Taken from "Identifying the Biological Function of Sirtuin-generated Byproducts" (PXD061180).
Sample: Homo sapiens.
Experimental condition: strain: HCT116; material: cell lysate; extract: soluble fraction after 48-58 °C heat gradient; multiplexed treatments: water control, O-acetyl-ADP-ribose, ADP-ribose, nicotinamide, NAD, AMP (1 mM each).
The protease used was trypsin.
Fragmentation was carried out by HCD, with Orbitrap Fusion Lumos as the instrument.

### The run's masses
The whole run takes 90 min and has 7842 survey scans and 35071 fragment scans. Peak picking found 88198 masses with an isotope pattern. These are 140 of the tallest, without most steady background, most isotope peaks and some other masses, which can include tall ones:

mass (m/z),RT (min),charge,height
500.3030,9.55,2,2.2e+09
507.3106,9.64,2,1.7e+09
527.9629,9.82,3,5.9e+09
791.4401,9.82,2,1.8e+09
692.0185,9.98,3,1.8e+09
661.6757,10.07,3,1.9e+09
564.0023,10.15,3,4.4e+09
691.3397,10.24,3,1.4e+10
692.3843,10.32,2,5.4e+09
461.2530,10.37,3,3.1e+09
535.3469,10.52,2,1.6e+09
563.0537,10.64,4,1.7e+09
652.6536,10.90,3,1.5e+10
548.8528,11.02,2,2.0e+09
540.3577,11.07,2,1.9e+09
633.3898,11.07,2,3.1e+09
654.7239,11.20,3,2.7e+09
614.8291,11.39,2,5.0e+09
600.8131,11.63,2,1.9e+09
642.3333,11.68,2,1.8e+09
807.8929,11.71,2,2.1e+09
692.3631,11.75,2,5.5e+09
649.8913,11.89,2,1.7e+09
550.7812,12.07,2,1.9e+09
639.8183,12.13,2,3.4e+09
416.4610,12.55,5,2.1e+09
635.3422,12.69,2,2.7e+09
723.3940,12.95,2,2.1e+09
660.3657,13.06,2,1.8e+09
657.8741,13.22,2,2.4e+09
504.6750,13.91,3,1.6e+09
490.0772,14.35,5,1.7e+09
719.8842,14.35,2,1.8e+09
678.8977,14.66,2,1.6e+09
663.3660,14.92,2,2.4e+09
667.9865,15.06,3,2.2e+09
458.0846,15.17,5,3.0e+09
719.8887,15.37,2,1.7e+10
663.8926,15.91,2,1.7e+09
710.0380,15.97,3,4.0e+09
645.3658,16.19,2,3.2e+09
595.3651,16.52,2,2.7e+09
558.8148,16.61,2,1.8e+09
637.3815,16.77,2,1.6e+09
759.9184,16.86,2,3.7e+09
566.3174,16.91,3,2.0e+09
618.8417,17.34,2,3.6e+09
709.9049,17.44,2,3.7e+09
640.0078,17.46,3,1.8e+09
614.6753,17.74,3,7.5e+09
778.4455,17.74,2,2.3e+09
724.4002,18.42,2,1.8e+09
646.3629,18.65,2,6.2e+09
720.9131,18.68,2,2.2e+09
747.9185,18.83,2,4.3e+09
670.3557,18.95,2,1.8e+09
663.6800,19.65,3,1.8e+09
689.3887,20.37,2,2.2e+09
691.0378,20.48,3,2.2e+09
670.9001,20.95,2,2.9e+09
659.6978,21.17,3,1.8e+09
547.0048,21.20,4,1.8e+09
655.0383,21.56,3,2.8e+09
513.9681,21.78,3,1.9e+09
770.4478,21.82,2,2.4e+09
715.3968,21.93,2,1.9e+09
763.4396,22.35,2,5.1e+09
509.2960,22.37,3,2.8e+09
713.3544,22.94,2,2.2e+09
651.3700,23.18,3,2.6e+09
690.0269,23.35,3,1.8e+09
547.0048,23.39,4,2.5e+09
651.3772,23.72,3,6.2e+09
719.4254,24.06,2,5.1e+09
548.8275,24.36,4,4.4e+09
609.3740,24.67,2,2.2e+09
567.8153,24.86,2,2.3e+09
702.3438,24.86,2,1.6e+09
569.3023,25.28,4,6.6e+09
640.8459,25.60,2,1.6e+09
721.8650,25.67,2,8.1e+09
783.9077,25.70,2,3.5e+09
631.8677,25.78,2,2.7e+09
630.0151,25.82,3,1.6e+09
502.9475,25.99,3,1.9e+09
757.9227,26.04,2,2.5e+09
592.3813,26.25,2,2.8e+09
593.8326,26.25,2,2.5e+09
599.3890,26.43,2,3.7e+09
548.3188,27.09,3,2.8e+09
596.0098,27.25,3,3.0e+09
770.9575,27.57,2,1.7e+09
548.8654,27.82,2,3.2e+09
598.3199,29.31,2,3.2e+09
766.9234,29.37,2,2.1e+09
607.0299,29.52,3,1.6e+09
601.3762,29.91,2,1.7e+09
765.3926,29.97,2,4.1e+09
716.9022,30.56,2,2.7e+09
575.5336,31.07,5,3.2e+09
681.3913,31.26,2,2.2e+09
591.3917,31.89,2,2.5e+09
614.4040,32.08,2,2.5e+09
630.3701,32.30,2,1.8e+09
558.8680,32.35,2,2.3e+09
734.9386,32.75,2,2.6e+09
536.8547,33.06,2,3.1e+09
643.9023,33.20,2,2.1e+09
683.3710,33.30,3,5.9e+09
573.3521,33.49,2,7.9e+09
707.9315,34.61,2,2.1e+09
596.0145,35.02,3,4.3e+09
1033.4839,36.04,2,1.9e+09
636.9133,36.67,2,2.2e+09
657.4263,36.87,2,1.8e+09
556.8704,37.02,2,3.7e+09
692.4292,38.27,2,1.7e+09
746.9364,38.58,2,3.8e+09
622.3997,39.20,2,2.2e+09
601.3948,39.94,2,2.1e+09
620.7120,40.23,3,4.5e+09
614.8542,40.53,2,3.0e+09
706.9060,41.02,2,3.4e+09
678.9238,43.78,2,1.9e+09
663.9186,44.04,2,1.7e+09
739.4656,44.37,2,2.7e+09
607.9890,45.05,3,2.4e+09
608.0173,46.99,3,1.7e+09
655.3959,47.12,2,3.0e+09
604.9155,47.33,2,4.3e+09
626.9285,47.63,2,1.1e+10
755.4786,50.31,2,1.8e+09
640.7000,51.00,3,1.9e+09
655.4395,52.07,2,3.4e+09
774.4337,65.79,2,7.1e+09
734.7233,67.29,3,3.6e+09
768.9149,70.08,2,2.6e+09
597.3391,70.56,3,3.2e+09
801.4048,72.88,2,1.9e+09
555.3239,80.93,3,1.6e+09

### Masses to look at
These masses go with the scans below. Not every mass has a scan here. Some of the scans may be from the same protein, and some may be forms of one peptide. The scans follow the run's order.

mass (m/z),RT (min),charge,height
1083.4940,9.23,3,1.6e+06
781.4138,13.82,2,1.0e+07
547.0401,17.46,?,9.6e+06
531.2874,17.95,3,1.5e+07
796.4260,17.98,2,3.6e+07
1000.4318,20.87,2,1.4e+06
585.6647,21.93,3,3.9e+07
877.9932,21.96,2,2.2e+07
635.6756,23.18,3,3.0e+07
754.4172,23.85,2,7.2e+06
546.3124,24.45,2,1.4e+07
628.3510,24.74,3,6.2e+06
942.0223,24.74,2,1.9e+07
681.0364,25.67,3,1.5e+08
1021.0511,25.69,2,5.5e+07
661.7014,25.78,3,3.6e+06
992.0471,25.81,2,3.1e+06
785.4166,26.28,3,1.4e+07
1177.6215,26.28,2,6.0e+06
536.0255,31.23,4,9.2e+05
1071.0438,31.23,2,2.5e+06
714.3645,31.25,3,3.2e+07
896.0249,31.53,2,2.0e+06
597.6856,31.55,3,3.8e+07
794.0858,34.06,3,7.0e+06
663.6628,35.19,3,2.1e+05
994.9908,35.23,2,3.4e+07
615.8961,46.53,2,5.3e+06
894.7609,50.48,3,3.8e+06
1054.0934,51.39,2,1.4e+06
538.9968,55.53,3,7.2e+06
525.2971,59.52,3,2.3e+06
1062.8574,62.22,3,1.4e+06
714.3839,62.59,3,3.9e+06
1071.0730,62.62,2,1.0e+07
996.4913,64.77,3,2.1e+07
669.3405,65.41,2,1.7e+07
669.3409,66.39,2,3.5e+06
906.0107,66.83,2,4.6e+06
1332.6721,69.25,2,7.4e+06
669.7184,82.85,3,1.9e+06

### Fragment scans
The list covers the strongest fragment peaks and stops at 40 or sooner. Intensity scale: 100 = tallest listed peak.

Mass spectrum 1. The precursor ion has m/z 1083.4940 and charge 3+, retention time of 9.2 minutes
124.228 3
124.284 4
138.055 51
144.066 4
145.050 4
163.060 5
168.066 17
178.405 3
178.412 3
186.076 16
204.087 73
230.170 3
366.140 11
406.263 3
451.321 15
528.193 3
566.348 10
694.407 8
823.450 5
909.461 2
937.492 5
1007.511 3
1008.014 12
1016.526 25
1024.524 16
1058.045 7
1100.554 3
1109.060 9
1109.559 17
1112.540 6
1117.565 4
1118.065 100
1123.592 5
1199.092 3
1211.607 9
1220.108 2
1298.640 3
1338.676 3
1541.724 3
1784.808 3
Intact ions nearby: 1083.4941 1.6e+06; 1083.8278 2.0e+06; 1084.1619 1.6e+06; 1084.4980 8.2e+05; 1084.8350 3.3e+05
Ions assigned: 451.321: y1, 566.348: y2, 694.407: y3, 823.450: y4, 937.492: y5, 1024.524: y6, 1123.592: y7, 1338.676: y9, 406.263: b1, 909.461: b6, 138.055: oxonium HexNAc fragment, 144.066: oxonium HexNAc fragment, 168.066: oxonium HexNAc-2H2O, 186.076: oxonium HexNAc-H2O, 204.087: oxonium HexNAc, 366.140: oxonium HexHexNAc, 528.193: oxonium Hex2HexNAc, 1016.526: Y0^2, 1118.065: Y1^2
Sequence: (+304.21)-TSN(+1216.42)SSQVSNEQDK(+304.21)
Est. probability: 0.90
Other contenders: none found
Protein: Transport and Golgi organization protein 1 homolog (MIA3, Q5JRA6)

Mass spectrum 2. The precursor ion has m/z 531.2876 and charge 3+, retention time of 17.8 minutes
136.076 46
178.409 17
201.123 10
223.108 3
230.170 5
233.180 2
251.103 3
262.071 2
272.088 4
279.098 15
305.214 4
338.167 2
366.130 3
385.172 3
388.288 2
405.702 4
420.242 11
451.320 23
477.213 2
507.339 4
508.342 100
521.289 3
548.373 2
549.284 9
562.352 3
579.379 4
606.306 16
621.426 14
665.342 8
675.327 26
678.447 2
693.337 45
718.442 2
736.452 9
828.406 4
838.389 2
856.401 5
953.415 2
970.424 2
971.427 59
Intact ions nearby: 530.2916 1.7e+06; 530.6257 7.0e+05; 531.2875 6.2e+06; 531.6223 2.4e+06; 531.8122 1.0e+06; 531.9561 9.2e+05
Ions assigned: 451.320: y1, 508.342: y2, 621.426: y3, 736.452: y4, 420.242: b1, 549.284: b2, 606.306: b3, 693.337: b4, 856.401: b5, 971.427: b6, 718.442: y4-18, 675.327: b4-18, 838.389: b5-18, 953.415: b6-18, 521.289: a2, 665.342: a4, 828.406: a5, 223.108: SY-28 internal, 251.103: SY internal, 279.098: YD internal, 366.130: SYD internal, 136.076: imm. Y, 305.214: cleaved tag
Sequence: (+304.21)-DEGSYDLGK(+304.21)
Est. probability: 0.99
Other contenders: none found
Protein: Syndecan-4 (SDC4, P31431)

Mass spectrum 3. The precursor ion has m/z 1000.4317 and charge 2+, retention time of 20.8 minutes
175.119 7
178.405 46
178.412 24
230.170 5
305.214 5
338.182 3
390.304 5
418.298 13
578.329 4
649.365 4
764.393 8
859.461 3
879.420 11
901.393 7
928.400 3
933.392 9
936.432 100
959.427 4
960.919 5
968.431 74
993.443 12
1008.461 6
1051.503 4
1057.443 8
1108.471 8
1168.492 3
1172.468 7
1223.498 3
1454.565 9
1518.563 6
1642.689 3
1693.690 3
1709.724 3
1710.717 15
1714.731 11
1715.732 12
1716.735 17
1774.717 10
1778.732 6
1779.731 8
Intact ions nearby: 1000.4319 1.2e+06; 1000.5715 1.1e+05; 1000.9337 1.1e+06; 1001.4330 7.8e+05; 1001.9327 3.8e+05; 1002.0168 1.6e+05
Ions assigned: 175.119: y1, 338.182: y2, 418.298: b1, 578.329: b2, 649.365: b3, 764.393: b4, 879.420: b5, 1008.461: b6, 1168.492: b7, 928.400: y7-64, 1057.443: y8-64, 1172.468: y9-64, 1518.563: y12-64, 390.304: a1, 968.431: precursor-64^2, 305.214: cleaved tag
Sequence: (+304.21)-LC(+57.02)ADDEC(+57.02)SM(+15.99)LM(+15.99)YR
Est. probability: 0.90
Other contenders: none found
Protein: Transport and Golgi organization protein 1 homolog (MIA3, Q5JRA6)

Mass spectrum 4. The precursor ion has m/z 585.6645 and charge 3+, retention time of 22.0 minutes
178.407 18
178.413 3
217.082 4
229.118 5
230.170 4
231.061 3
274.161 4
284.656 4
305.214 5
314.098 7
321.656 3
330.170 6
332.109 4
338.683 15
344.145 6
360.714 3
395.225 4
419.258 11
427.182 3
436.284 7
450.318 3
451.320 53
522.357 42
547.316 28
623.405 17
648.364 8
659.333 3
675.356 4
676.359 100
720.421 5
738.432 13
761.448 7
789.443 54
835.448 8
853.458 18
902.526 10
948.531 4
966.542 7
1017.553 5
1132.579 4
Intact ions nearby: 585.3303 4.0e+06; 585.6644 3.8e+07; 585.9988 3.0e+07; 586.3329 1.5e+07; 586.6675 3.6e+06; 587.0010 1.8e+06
Ions assigned: 451.320: y1, 522.357: y2, 623.405: y3, 738.432: y4, 853.458: y5, 966.542: y6, 419.258: b1, 547.316: b2, 676.359: b3, 789.443: b4, 902.526: b5, 1017.553: b6, 1132.579: b7, 720.421: y4-18, 360.714: y4-18^2, 835.448: y5-18, 948.531: y6-18, 659.333: b3-17, 648.364: a3, 761.448: a4, 217.082: DT internal, 229.118: LD internal, 231.061: DD internal, 314.098: DDT-18 internal, 332.109: DDT internal, 344.145: LDD internal, 305.214: cleaved tag
Sequence: (+304.21)-NQEILDDTAK(+304.21)
Est. probability: 0.99
Other contenders: none found
Protein: Transport and Golgi organization protein 1 homolog (MIA3, Q5JRA6)

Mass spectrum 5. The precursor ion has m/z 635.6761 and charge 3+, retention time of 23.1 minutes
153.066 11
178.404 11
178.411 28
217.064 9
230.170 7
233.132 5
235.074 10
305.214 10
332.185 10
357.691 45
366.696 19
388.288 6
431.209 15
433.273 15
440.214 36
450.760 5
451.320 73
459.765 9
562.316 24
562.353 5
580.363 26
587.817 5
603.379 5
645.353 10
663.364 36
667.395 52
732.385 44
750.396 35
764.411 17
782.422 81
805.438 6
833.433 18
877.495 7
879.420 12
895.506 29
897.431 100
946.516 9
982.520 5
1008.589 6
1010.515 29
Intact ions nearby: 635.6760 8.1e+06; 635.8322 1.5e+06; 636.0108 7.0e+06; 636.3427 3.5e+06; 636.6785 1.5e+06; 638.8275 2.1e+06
Ions assigned: 451.320: y1, 580.363: y2, 667.395: y3, 782.422: y4, 895.506: y5, 1008.589: y6, 433.273: b1, 562.316: b2, 663.364: b3, 750.396: b4, 897.431: b5, 1010.515: b6, 562.353: y2-18, 764.411: y4-18, 877.495: y5-18, 645.353: b3-18, 732.385: b4-18, 833.433: b5-64, 879.420: b5-18, 946.516: b6-64, 982.520: a6, 217.064: SM(+15.99)-18 internal, 235.074: SM(+15.99) internal, 305.214: cleaved tag
Sequence: (+304.21)-QETSM(+15.99)ILDSEK(+304.21)
Est. probability: 0.99
Other contenders: none found
Protein: Transport and Golgi organization protein 1 homolog (MIA3, Q5JRA6)

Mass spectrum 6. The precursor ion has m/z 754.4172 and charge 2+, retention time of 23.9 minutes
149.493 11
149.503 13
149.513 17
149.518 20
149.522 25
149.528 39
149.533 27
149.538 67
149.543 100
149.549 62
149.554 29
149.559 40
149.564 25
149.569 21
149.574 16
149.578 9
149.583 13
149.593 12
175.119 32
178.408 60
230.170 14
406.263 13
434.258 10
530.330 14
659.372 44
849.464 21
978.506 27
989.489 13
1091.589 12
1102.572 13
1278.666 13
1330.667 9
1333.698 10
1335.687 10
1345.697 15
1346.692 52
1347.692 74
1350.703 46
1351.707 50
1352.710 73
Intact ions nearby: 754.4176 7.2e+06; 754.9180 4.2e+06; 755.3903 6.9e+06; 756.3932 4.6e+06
Ions assigned: 175.119: y1, 530.330: y4, 659.372: y5, 989.489: y8, 1102.572: y9, 406.263: b1, 849.464: b5, 978.506: b6, 1091.589: b7
Sequence: (+304.21)-TISQDEILER
Est. probability: 0.99
Other contenders: none found
Protein: Peroxisomal bifunctional enzyme (EHHADH, Q08426)

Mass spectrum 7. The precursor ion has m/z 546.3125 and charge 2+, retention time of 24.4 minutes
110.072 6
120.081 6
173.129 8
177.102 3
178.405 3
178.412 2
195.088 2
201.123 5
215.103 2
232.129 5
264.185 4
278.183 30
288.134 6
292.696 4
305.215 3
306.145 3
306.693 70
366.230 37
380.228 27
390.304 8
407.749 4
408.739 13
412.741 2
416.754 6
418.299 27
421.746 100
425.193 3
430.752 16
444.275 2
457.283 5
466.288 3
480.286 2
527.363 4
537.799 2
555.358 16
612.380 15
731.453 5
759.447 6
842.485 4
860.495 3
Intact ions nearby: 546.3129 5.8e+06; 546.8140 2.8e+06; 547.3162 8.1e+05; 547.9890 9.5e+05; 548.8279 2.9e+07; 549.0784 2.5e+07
Ions assigned: 232.129: y2, 418.299: b1, 555.358: b2, 612.380: b3, 759.447: b4, 380.228: b4^2, 860.495: b5, 430.752: b5^2, 480.286: b6^2, 215.103: y2-17, 842.485: b5-18, 421.746: b5-18^2, 390.304: a1, 527.363: a2, 731.453: a4, 537.799: precursor-17^2, 173.129: TV-28 internal, 195.088: HG internal, 201.123: TV internal, 288.134: GFT-18 internal, 306.145: GFT internal, 110.072: imm. H, 120.081: imm. F, 305.215: cleaved tag
Sequence: (+304.21)-IHGFTVN
Est. probability: 0.98
Other contenders: none found
Protein: Presequence protease, mitochondrial (PITRM1, Q5JRX3)

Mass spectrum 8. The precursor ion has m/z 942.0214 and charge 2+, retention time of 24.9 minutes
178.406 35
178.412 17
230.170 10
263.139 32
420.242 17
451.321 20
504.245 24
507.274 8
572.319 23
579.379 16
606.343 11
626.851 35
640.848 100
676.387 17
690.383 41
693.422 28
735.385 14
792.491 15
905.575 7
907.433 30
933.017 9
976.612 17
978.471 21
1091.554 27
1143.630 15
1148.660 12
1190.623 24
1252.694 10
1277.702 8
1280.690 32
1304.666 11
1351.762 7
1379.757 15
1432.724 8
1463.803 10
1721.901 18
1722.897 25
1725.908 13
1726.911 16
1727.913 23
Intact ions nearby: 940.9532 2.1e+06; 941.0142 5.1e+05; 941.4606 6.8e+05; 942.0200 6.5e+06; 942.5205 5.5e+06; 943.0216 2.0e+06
Ions assigned: 451.321: y1, 579.379: y3, 693.422: y4, 792.491: y5, 905.575: y6, 976.612: y7, 1148.660: y9, 1277.702: y10, 1463.803: y12, 420.242: b1, 507.274: b2, 606.343: b3, 735.385: b4, 907.433: b6, 978.471: b7, 1091.554: b8, 1190.623: b9, 1304.666: b10, 1432.724: b12, 933.017: precursor-18^2
Sequence: (+304.21)-DSVEGDALVNGAK(+304.21)
Est. probability: 0.99
Other contenders: none found
Protein: Transport and Golgi organization protein 1 homolog (MIA3, Q5JRA6)

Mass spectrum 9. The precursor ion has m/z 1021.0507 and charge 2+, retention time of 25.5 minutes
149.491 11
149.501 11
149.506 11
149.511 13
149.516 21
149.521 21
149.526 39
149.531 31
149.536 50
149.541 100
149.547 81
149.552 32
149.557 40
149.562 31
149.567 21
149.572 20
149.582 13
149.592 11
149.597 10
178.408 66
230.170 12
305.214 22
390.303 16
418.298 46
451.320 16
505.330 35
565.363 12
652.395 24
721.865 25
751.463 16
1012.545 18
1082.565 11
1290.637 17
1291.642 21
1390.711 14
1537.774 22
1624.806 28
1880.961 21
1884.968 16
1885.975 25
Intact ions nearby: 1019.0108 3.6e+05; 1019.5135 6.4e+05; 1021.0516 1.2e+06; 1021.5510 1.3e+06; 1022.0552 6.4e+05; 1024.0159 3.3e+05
Ions assigned: 451.320: y1, 565.363: y2, 652.395: y3, 751.463: y4, 1082.565: y7, 418.298: b1, 505.330: b2, 1290.637: b9, 390.303: a1, 1012.545: precursor-17^2, 305.214: cleaved tag, 1291.642: b9 M+1
Sequence: (+304.21)-ISPVEESEDVSNK(+304.21)
Est. probability: 0.99
Other contenders: none found
Protein: Syndecan-4 (SDC4, P31431)

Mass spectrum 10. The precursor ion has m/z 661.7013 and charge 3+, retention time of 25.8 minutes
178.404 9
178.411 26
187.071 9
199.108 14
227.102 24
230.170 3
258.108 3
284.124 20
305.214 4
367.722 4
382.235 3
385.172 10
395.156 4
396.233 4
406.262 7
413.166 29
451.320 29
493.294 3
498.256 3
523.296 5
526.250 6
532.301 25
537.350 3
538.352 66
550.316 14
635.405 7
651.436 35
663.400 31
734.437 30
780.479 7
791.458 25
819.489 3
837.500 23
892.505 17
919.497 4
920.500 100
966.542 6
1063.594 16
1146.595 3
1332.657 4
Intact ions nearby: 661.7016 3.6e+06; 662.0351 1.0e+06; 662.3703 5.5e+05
Ions assigned: 451.320: y1, 538.352: y2, 651.436: y3, 780.479: y4, 837.500: y5, 966.542: y6, 1063.594: y7, 532.301: y7^2, 406.262: b1, 493.294: b2, 550.316: b3, 663.400: b4, 734.437: b5, 791.458: b6, 920.500: b7, 1146.595: b9, 1332.657: b11, 819.489: y5-18, 523.296: y7-18^2, 635.405: a4, 892.505: a7, 187.071: GE internal, 199.108: EP-28 internal, 227.102: EP internal, 258.108: AGE internal, 284.124: GEP internal, 413.166: GEPE internal, 526.250: PEGEL internal, 305.214: cleaved tag
Sequence: (+304.21)-TSGLAGEPEGELSK(+304.21)
Est. probability: 0.99
Other contenders: none found
Protein: Transport and Golgi organization protein 1 homolog (MIA3, Q5JRA6)

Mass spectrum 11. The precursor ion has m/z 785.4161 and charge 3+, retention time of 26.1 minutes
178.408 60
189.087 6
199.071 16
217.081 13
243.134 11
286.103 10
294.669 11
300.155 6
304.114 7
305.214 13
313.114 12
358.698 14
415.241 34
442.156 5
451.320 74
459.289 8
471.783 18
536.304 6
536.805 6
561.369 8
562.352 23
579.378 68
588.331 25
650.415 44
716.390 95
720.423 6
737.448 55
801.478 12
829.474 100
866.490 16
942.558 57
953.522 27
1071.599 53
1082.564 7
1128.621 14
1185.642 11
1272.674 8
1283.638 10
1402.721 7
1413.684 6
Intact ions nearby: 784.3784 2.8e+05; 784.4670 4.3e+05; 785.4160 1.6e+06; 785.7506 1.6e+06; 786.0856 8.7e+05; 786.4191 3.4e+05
Ions assigned: 451.320: y1, 579.378: y2, 650.415: y3, 737.448: y4, 866.490: y5, 953.522: y6, 1082.564: y7, 1283.638: y10, 459.289: b2, 588.331: b3, 716.390: b4, 829.474: b5, 942.558: b6, 1071.599: b7, 1128.621: b8, 1185.642: b9, 1272.674: b10, 561.369: y2-18, 562.352: y2-17, 720.423: y4-17, 801.478: a5, 189.087: SE-28 internal, 199.071: SE-18 internal, 217.081: SE internal, 243.134: LE internal, 286.103: SES-18 internal, 300.155: LEG internal, 304.114: SES internal, 305.214: cleaved tag
Sequence: (+304.21)-PGEQILEGGSESESAQK(+304.21)
Est. probability: 0.99
Other contenders: none found
Protein: Transport and Golgi organization protein 1 homolog (MIA3, Q5JRA6)

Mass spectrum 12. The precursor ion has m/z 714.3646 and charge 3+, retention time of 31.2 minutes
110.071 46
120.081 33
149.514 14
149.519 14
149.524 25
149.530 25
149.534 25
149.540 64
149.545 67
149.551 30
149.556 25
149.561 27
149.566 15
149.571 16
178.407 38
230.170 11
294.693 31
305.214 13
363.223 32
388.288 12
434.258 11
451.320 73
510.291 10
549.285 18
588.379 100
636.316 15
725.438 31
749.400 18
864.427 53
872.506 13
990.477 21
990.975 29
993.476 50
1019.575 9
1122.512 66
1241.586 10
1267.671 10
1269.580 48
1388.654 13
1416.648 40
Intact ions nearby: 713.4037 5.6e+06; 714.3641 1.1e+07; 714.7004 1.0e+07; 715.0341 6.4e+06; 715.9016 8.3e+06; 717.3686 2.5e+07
Ions assigned: 451.320: y1, 588.379: y2, 294.693: y2^2, 725.438: y3, 363.223: y3^2, 872.506: y4, 1019.575: y5, 510.291: y5^2, 434.258: b1, 549.285: b2, 636.316: b3, 749.400: b4, 864.427: b5, 993.476: b6, 1122.512: b7, 1269.580: b8, 1416.648: b9, 1241.586: a8, 1388.654: a9, 110.071: imm. H, 120.081: imm. F, 305.214: cleaved tag
Sequence: (+304.21)-EDSLDEEFFHHK(+304.21)
Est. probability: 0.99
Other contenders: none found
Protein: Transport and Golgi organization protein 1 homolog (MIA3, Q5JRA6)

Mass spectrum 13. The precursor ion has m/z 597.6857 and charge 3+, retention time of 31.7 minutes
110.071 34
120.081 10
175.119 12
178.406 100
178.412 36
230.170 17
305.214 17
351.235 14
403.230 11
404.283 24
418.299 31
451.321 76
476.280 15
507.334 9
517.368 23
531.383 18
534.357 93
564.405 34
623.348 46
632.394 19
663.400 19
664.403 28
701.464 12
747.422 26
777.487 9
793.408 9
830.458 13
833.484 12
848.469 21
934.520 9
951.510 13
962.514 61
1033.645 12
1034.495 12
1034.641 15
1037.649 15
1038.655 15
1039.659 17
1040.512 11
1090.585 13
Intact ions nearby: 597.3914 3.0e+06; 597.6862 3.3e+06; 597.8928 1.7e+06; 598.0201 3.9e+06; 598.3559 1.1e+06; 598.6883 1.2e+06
Ions assigned: 451.321: y1, 564.405: y2, 701.464: y3, 351.235: y3^2, 476.280: b2, 623.348: b3, 833.484: b5, 1090.585: b7, 110.071: imm. H, 120.081: imm. F, 305.214: cleaved tag
Sequence: (+304.21)-GNFPLEQHLK(+304.21)
Est. probability: 0.99
Other contenders: none found
Protein: Presequence protease, mitochondrial (PITRM1, Q5JRX3)

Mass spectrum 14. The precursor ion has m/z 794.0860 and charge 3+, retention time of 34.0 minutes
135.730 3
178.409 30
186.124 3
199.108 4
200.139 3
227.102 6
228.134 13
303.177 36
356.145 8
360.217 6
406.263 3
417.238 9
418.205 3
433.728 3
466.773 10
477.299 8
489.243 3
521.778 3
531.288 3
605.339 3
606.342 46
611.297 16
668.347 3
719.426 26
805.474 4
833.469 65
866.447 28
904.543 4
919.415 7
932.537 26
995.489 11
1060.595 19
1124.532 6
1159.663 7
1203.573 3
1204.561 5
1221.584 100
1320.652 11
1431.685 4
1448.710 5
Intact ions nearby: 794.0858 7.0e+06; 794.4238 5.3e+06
Ions assigned: 303.177: y2, 418.205: y3, 531.288: y4, 668.347: y5, 866.447: y7, 433.728: y7^2, 995.489: y8, 1124.532: y9, 1221.584: y10, 611.297: y10^2, 1320.652: y11, 1448.710: y12, 406.263: b1, 477.299: b2, 606.342: b3, 719.426: b4, 833.469: b5, 932.537: b6, 1060.595: b7, 1159.663: b8, 489.243: y8-18^2, 1203.573: y10-18, 1204.561: y10-17, 1431.685: y12-17, 805.474: a5, 904.543: a6, 199.108: PT internal, 200.139: LN-28 internal, 227.102: PE internal, 228.134: LN internal, 356.145: PEE internal
Sequence: (+304.21)-TAELNVQVPEEPTHLDQR
Est. probability: 0.99
Other contenders: none found
Protein: Transport and Golgi organization protein 1 homolog (MIA3, Q5JRA6)

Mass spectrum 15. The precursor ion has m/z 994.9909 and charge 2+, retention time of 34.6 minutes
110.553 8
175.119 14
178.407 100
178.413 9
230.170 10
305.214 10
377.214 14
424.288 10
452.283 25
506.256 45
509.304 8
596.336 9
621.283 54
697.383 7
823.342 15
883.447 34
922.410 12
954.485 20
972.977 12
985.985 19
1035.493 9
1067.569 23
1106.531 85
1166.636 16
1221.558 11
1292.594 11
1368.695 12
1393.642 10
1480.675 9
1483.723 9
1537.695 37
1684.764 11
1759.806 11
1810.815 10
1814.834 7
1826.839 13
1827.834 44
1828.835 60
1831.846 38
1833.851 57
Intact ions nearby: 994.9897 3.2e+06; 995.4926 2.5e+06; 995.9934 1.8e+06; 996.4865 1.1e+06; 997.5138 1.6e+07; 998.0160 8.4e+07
Ions assigned: 175.119: y1, 377.214: y3, 506.256: y4, 621.283: y5, 823.342: y7, 922.410: y8, 1035.493: y9, 1106.531: y10, 1221.558: y11, 1292.594: y12, 1393.642: y13, 1480.675: y14, 1537.695: y15, 452.283: b1, 509.304: b2, 596.336: b3, 697.383: b4, 883.447: b6, 954.485: b7, 1067.569: b8, 1166.636: b9, 1368.695: b11, 1483.723: b12, 424.288: a1, 985.985: precursor-18^2, 305.214: cleaved tag
Sequence: (+304.21)-FGSTADALVSDDETTR
Est. probability: 0.99
Other contenders: none found
Protein: Transport and Golgi organization protein 1 homolog (MIA3, Q5JRA6)

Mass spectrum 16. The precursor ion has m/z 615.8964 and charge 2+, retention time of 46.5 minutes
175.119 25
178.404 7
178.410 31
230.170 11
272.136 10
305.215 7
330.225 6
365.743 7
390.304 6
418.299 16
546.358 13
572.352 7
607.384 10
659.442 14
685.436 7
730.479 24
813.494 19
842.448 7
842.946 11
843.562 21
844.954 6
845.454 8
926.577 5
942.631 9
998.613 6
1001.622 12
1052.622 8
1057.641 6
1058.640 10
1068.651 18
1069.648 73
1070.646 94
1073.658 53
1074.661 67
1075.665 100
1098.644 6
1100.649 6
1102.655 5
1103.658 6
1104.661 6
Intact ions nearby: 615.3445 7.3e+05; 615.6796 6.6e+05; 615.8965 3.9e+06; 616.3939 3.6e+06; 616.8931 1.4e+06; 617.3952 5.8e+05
Ions assigned: 175.119: y1, 572.352: y5, 685.436: y6, 813.494: y7, 418.299: b1, 546.358: b2, 659.442: b3, 730.479: b4, 843.562: b5, 942.631: b6, 272.136: y2-17, 390.304: a1, 607.384: precursor-17^2, 305.215: cleaved tag
Sequence: (+304.21)-LQLALVNR
Est. probability: 0.99
Other contenders: none found
Protein: Histone-lysine N-methyltransferase SETMAR (SETMAR, Q53H47)

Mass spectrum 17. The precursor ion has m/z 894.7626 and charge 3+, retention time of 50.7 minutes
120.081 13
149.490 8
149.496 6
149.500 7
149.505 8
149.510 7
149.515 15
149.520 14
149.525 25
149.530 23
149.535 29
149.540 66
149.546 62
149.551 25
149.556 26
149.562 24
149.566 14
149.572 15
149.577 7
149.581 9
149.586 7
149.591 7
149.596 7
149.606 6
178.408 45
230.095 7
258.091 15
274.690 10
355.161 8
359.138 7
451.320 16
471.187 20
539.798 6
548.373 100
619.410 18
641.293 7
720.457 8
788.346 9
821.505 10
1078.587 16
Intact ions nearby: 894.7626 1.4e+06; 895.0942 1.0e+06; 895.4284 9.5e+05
Ions assigned: 451.320: y1, 548.373: y2, 274.690: y2^2, 619.410: y3, 720.457: y4, 821.505: y5, 1078.587: y7, 539.798: y7^2, 788.346: b7, 471.187: b4-18, 641.293: b6-18, 355.161: PEQ internal, 359.138: PC(+57.02)T internal, 120.081: imm. F
Sequence: EPFDLGEPEQSNGGFPC(+57.02)TTAPK(+304.21)
Est. probability: 0.90
Other contenders: none found
Protein: Endophilin-A2 (SH3GL1, Q99961)

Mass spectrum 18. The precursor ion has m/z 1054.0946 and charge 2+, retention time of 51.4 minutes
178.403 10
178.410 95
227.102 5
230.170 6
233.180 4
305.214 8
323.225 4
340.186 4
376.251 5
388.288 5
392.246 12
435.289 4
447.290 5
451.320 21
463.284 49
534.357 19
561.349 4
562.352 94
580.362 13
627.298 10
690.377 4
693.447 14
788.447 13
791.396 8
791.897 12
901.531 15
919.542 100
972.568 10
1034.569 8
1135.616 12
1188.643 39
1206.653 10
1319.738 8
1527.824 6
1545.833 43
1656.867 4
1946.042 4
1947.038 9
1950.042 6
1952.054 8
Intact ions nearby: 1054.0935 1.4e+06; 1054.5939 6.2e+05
Ions assigned: 451.320: y1, 580.362: y2, 693.447: y3, 919.542: y5, 1034.569: y6, 1135.616: y7, 1206.653: y8, 1319.738: y9, 1545.833: y11, 392.246: b1, 463.284: b2, 562.352: b3, 788.447: b5, 901.531: b6, 972.568: b7, 1188.643: b9, 1527.824: b12, 1656.867: b13, 435.289: a2, 534.357: a3, 227.102: PE internal, 340.186: PEL internal, 627.298: PELATD internal, 305.214: cleaved tag
Sequence: (+304.21)-SAVPELATDPELEK(+304.21)
Est. probability: 0.99
Other contenders: none found
Protein: N(6)-adenosine-methyltransferase catalytic subunit METTL3 (METTL3, Q86U44)

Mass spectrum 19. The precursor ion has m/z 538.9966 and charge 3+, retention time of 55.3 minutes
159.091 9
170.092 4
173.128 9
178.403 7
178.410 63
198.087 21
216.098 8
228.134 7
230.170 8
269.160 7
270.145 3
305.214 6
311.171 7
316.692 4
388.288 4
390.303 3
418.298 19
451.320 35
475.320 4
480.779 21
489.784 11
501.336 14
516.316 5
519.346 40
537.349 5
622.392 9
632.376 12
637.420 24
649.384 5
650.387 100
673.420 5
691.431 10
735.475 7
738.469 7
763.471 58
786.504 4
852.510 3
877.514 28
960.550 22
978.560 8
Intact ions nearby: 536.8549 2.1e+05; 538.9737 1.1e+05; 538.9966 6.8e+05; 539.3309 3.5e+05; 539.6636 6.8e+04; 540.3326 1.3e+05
Ions assigned: 451.320: y1, 637.420: y3, 738.469: y4, 852.510: y5, 418.298: b1, 519.346: b2, 650.387: b3, 763.471: b4, 877.514: b5, 978.560: b6, 501.336: b2-18, 632.376: b3-18, 960.550: b6-18, 390.303: a1, 622.392: a3, 735.475: a4, 198.087: NT-18 internal, 216.098: NT internal, 228.134: LN internal, 305.214: cleaved tag
Sequence: (+304.21)-LTMLNTVSK(+304.21)
Est. probability: 0.99
Other contenders: none found
Protein: Endophilin-A2 (SH3GL1, Q99961)

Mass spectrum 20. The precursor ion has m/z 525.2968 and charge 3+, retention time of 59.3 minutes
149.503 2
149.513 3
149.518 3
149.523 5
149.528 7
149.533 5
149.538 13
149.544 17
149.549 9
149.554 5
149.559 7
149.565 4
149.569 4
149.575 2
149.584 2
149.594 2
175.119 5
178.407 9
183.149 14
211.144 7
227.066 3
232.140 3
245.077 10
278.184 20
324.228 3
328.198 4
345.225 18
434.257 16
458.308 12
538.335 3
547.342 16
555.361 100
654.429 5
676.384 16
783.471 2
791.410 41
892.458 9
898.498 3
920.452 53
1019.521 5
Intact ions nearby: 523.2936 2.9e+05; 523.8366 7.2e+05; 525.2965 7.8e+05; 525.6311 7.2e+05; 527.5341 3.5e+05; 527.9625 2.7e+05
Ions assigned: 175.119: y1, 232.140: y2, 345.225: y3, 458.308: y4, 555.361: y5, 278.184: y5^2, 654.429: y6, 783.471: y7, 898.498: y8, 434.257: b1, 547.342: b2, 676.384: b3, 791.410: b4, 920.452: b5, 1019.521: b6, 328.198: y3-17, 538.335: y5-17, 892.458: a5, 183.149: PI-28 internal, 211.144: PI internal, 227.066: ED-18 internal, 245.077: ED internal, 324.228: PIL internal
Sequence: (+304.21)-ELEDEVPILGR
Est. probability: 0.99
Other contenders: none found
Protein: Transport and Golgi organization protein 1 homolog (MIA3, Q5JRA6)

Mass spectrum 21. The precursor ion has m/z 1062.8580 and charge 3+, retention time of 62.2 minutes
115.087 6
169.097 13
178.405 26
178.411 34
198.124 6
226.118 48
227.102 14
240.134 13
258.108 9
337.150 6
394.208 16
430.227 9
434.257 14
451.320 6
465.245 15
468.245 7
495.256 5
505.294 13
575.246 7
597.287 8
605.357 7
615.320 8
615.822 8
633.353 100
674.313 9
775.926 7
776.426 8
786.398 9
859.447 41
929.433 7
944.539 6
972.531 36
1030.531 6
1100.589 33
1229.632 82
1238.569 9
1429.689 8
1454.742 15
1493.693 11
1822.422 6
Ions assigned: 1238.569: y13, 1493.693: y16, 434.257: b1, 505.294: b2, 633.353: b3, 859.447: b5, 972.531: b6, 1100.589: b7, 1229.632: b8, 1454.742: b10, 1429.689: y16-64, 605.357: a3, 944.539: a6, 169.097: PA internal, 198.124: QP-28 internal, 226.118: QP internal, 227.102: PE internal, 240.134: PAA internal, 258.108: QE internal, 394.208: PQPA internal, 465.245: PQPAA internal, 468.245: QPEL internal, 495.256: PAAPGT internal, 575.246: PGGFSE internal, 597.287: PELQE internal
Sequence: (+304.21)-EAQPELQEPQPAAPGTPGGFSEVM(+15.99)GSALA
Est. probability: 0.90
Other contenders: none found
Protein: tRNA-dihydrouridine(16/17) synthase [NAD(P)(+)]-like (DUS1L, Q6P1R4)

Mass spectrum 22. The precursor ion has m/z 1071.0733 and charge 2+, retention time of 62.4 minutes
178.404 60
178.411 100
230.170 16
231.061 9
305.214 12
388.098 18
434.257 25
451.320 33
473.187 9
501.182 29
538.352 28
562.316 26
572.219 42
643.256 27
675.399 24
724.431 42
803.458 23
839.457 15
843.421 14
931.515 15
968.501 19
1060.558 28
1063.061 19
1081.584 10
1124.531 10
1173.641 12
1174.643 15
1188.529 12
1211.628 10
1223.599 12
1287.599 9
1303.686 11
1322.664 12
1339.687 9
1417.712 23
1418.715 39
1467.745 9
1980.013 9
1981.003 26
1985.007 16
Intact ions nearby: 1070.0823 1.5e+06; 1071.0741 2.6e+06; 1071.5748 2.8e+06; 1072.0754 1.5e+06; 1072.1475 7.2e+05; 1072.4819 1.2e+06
Ions assigned: 451.320: y1, 538.352: y2, 724.431: y3, 839.457: y4, 968.501: y5, 1081.584: y6, 434.257: b1, 562.316: b2, 675.399: b3, 803.458: b4, 931.515: b5, 1060.558: b6, 1173.641: b7, 1417.712: b9, 305.214: cleaved tag, 1174.643: b7 M+1, 1418.715: b9 M+1
Sequence: (+304.21)-EQLQQEIEDWSK(+304.21)
Est. probability: 0.99
Other contenders: none found
Protein: Transport and Golgi organization protein 1 homolog (MIA3, Q5JRA6)

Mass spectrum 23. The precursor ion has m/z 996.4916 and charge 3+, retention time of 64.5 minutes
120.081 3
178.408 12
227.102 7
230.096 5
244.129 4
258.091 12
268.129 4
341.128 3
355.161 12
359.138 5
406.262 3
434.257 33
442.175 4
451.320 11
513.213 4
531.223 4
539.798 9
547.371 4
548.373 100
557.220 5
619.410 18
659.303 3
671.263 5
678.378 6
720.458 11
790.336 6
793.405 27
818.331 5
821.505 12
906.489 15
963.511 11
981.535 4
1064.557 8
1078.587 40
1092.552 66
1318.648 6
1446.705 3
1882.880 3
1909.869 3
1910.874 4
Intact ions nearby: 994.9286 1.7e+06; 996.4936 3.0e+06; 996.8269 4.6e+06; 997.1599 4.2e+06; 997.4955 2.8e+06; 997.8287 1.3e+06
Compared with scan 17, the neutral mass is about 305.19 Da heavier. Recurring here: scan 17's y1, y2, y3, y4, y5, y7 and y7^2.
Ions assigned: 451.320: y1, 548.373: y2, 619.410: y3, 720.458: y4, 821.505: y5, 981.535: y6, 1078.587: y7, 539.798: y7^2, 434.257: b1, 678.378: b3, 793.405: b4, 906.489: b5, 963.511: b6, 1092.552: b7, 1318.648: b9, 1446.705: b10, 1909.869: b15, 406.262: a1, 1064.557: a7, 227.102: EP internal, 230.096: PC(+57.02)-28 internal, 258.091: PC(+57.02) internal, 341.128: PC(+57.02)T-18 internal, 355.161: PEQ internal, 359.138: PC(+57.02)T internal, 531.223: PC(+57.02)TTA internal, 557.220: PEQSN(+0.98) internal, 659.303: PFDLGE internal, 120.081: imm. F, 1910.874: b15 M+1
Sequence: (+304.21)-EPFDLGEPEQSN(+0.98)GGFPC(+57.02)TTAPK(+304.21)
Est. probability: 0.90
Other contenders: none found
Protein: Endophilin-A2 (SH3GL1, Q99961)

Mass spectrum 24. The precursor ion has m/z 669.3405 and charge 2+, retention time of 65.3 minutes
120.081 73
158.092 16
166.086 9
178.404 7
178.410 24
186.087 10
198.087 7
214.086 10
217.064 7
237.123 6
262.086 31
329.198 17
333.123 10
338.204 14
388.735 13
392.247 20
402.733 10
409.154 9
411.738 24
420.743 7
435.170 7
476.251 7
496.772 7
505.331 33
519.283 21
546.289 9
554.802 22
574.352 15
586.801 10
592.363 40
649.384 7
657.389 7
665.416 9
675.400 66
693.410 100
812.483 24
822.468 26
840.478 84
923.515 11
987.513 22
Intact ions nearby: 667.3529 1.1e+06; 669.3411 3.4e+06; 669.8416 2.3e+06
Ions assigned: 166.086: y1, 237.123: y2, 392.247: b1, 505.331: b2, 592.363: b3, 693.410: b4, 840.478: b5, 987.513: b6, 574.352: b3-18, 675.400: b4-18, 822.468: b5-18, 923.515: b6-64, 665.416: a4, 812.483: a5, 158.092: NA-28 internal, 186.087: NA internal, 262.086: M(+15.99)N internal, 333.123: M(+15.99)NA internal, 409.154: FM(+15.99)N internal, 120.081: imm. F
Sequence: (+304.21)-SLSTFM(+15.99)NAF
Est. probability: 0.99
Other contenders: none found
Protein: Presequence protease, mitochondrial (PITRM1, Q5JRX3)

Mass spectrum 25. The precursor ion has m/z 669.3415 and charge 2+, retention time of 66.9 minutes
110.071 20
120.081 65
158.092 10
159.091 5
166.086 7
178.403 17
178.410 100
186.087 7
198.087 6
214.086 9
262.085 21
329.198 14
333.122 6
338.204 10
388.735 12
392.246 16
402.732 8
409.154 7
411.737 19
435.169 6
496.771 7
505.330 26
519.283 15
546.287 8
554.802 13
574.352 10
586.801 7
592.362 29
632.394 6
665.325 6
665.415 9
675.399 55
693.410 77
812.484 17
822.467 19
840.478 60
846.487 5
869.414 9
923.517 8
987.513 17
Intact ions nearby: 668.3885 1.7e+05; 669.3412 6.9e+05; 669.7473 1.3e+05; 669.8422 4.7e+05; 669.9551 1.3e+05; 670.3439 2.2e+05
Same precursor as scan 24, but 2 min later. The peaks in common include scan 24's b1, b2, b3, b4, b5, b6 and y1.
Ions assigned: 166.086: y1, 392.246: b1, 505.330: b2, 592.362: b3, 693.410: b4, 840.478: b5, 987.513: b6, 574.352: b3-18, 675.399: b4-18, 822.467: b5-18, 923.517: b6-64, 665.415: a4, 812.484: a5, 158.092: NA-28 internal, 186.087: NA internal, 262.085: M(+15.99)N internal, 333.122: M(+15.99)NA internal, 409.154: FM(+15.99)N internal, 120.081: imm. F
Sequence: (+304.21)-SLSTFM(+15.99)NAF
Est. probability: 0.99
Other contenders: none found
Protein: Presequence protease, mitochondrial (PITRM1, Q5JRX3)

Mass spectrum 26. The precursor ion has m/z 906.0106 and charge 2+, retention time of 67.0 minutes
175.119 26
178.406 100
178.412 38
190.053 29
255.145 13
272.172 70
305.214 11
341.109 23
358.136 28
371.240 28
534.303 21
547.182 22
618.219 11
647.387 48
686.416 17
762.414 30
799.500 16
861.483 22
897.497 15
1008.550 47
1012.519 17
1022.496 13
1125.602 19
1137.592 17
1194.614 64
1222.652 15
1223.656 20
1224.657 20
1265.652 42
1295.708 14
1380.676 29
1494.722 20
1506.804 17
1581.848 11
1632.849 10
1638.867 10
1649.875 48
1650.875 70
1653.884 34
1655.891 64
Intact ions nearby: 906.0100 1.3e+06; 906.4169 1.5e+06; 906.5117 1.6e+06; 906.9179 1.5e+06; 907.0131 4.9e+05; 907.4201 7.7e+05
Ions assigned: 175.119: y1, 1012.519: y9, 1125.602: y10, 1295.708: y12, 686.416: b4, 799.500: b5, 897.497: precursor-17^2, 305.214: cleaved tag
Sequence: (+304.21)-PNGLILQYGTAGFR
Est. probability: 0.85
Other contenders: none found
Protein: Phosphoacetylglucosamine mutase (PGM3, O95394)

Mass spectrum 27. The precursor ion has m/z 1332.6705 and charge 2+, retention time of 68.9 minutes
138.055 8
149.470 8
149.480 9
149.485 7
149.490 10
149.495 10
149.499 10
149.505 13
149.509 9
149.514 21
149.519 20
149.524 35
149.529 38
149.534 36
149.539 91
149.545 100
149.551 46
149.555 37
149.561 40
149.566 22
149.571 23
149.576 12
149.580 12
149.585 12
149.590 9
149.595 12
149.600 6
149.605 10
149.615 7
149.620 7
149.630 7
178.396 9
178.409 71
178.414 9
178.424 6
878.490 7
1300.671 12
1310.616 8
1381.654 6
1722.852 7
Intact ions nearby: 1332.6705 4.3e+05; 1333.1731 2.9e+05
Ions assigned: 1310.616: b10, 1381.654: b11, 1722.852: b14, 878.490: y6-64, 1300.671: precursor-64^2
Sequence: (+304.21)-ELGGESNFGDALLDAGESM(+15.99)K(+304.21)
Est. probability: 0.60
Other contenders: none found
Protein: Endophilin-A2 (SH3GL1, Q99961), if the peptide is right

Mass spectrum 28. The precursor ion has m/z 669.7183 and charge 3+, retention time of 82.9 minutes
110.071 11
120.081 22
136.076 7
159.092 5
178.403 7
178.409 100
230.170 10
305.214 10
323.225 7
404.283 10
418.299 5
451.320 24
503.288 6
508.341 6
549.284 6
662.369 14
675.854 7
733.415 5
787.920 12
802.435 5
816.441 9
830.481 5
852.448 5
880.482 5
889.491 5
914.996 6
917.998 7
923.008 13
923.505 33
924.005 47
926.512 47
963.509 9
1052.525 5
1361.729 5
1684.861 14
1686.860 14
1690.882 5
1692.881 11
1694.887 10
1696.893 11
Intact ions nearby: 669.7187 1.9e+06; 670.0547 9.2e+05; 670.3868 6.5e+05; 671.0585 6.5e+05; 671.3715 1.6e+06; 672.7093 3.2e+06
Ions assigned: 503.288: y5, 662.369: y10^2, 305.214: cleaved tag
Sequence: (+304.21)-PPSPPM(+15.99)SGK(+304.21)GTLGR at M+1
Est. probability: 0.30
Other contenders: (+304.21)-VEILNELYQQK(+304.21) + a sodium ion in place of a proton (+21.982 Da) (site open), probability 0.05

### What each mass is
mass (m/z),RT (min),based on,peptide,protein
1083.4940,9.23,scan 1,(+304.21)-TSN(+1216.42)SSQVSNEQDK(+304.21),MIA3
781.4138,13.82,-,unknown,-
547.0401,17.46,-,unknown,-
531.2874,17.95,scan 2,(+304.21)-DEGSYDLGK(+304.21),SDC4
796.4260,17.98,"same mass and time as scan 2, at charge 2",(+304.21)-DEGSYDLGK(+304.21),SDC4
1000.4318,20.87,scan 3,(+304.21)-LC(+57.02)ADDEC(+57.02)SM(+15.99)LM(+15.99)YR,MIA3
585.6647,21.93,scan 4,(+304.21)-NQEILDDTAK(+304.21),MIA3
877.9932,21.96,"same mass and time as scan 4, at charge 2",(+304.21)-NQEILDDTAK(+304.21),MIA3
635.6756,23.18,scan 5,(+304.21)-QETSM(+15.99)ILDSEK(+304.21),MIA3
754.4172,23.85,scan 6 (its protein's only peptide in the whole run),(+304.21)-TISQDEILER,EHHADH (rests on one peptide)
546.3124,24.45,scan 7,(+304.21)-IHGFTVN,PITRM1
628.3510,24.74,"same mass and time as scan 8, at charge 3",(+304.21)-DSVEGDALVNGAK(+304.21),MIA3
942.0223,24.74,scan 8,(+304.21)-DSVEGDALVNGAK(+304.21),MIA3
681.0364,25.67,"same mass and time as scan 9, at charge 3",(+304.21)-ISPVEESEDVSNK(+304.21),SDC4
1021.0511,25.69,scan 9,(+304.21)-ISPVEESEDVSNK(+304.21),SDC4
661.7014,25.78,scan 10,(+304.21)-TSGLAGEPEGELSK(+304.21),MIA3
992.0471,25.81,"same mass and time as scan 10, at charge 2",(+304.21)-TSGLAGEPEGELSK(+304.21),MIA3
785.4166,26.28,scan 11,(+304.21)-PGEQILEGGSESESAQK(+304.21),MIA3
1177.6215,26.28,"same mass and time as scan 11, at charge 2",(+304.21)-PGEQILEGGSESESAQK(+304.21),MIA3
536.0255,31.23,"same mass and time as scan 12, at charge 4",(+304.21)-EDSLDEEFFHHK(+304.21),MIA3
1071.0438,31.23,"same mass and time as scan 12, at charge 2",(+304.21)-EDSLDEEFFHHK(+304.21),MIA3
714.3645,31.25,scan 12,(+304.21)-EDSLDEEFFHHK(+304.21),MIA3
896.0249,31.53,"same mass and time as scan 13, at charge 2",(+304.21)-GNFPLEQHLK(+304.21),PITRM1
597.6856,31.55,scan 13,(+304.21)-GNFPLEQHLK(+304.21),PITRM1
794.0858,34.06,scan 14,(+304.21)-TAELNVQVPEEPTHLDQR,MIA3
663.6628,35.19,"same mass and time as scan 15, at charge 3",(+304.21)-FGSTADALVSDDETTR,MIA3
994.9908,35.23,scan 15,(+304.21)-FGSTADALVSDDETTR,MIA3
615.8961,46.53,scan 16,(+304.21)-LQLALVNR,SETMAR
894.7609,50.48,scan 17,EPFDLGEPEQSNGGFPC(+57.02)TTAPK(+304.21),SH3GL1
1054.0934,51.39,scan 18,(+304.21)-SAVPELATDPELEK(+304.21),METTL3
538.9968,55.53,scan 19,(+304.21)-LTMLNTVSK(+304.21),SH3GL1
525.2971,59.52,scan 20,(+304.21)-ELEDEVPILGR,MIA3
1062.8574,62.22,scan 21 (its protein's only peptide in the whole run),(+304.21)-EAQPELQEPQPAAPGTPGGFSEVM(+15.99)GSALA,DUS1L (rests on one peptide)
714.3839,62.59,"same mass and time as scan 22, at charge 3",(+304.21)-EQLQQEIEDWSK(+304.21),MIA3
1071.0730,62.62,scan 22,(+304.21)-EQLQQEIEDWSK(+304.21),MIA3
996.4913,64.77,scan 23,(+304.21)-EPFDLGEPEQSN(+0.98)GGFPC(+57.02)TTAPK(+304.21),SH3GL1
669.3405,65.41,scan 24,(+304.21)-SLSTFM(+15.99)NAF,PITRM1
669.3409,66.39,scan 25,(+304.21)-SLSTFM(+15.99)NAF,PITRM1
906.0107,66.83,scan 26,(+304.21)-PNGLILQYGTAGFR,PGM3
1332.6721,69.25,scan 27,(+304.21)-ELGGESNFGDALLDAGESM(+15.99)K(+304.21) (uncertain),"SH3GL1, if the peptide is right"
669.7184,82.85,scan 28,(+304.21)-PPSPPM(+15.99)SGK(+304.21)GTLGR at M+1 (only a guess),-

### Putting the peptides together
- Scans 1, 3, 4, 5, 8, 10, 11, 12, 14, 15, 20 and 22: 12 peptides of Transport and Golgi organization protein 1 homolog (MIA3, Q5JRA6). These scans cover residues 37-49, 248-260, 279-294, 545-561, 593-605, 643-653, 684-695, 780-790, 864-877, 1071-1088, 1275-1284 and 1361-1372 of its 1907 residues.
- Scans 2 and 9: 2 peptides of Syndecan-4 (SDC4, P31431). These scans cover residues 116-128 and 176-184 of its 198 residues.
- Scans 7, 13, 24 and 25: 3 peptides of Presequence protease, mitochondrial (PITRM1, Q5JRX3). These scans cover residues 46-52, 130-138 and 269-278 of its 1037 residues.
- Scans 17, 19 and 23: 2 peptides of Endophilin-A2 (SH3GL1, Q99961). These scans cover residues 68-76 and 261-282 of its 368 residues. Scan 27 may belong here too.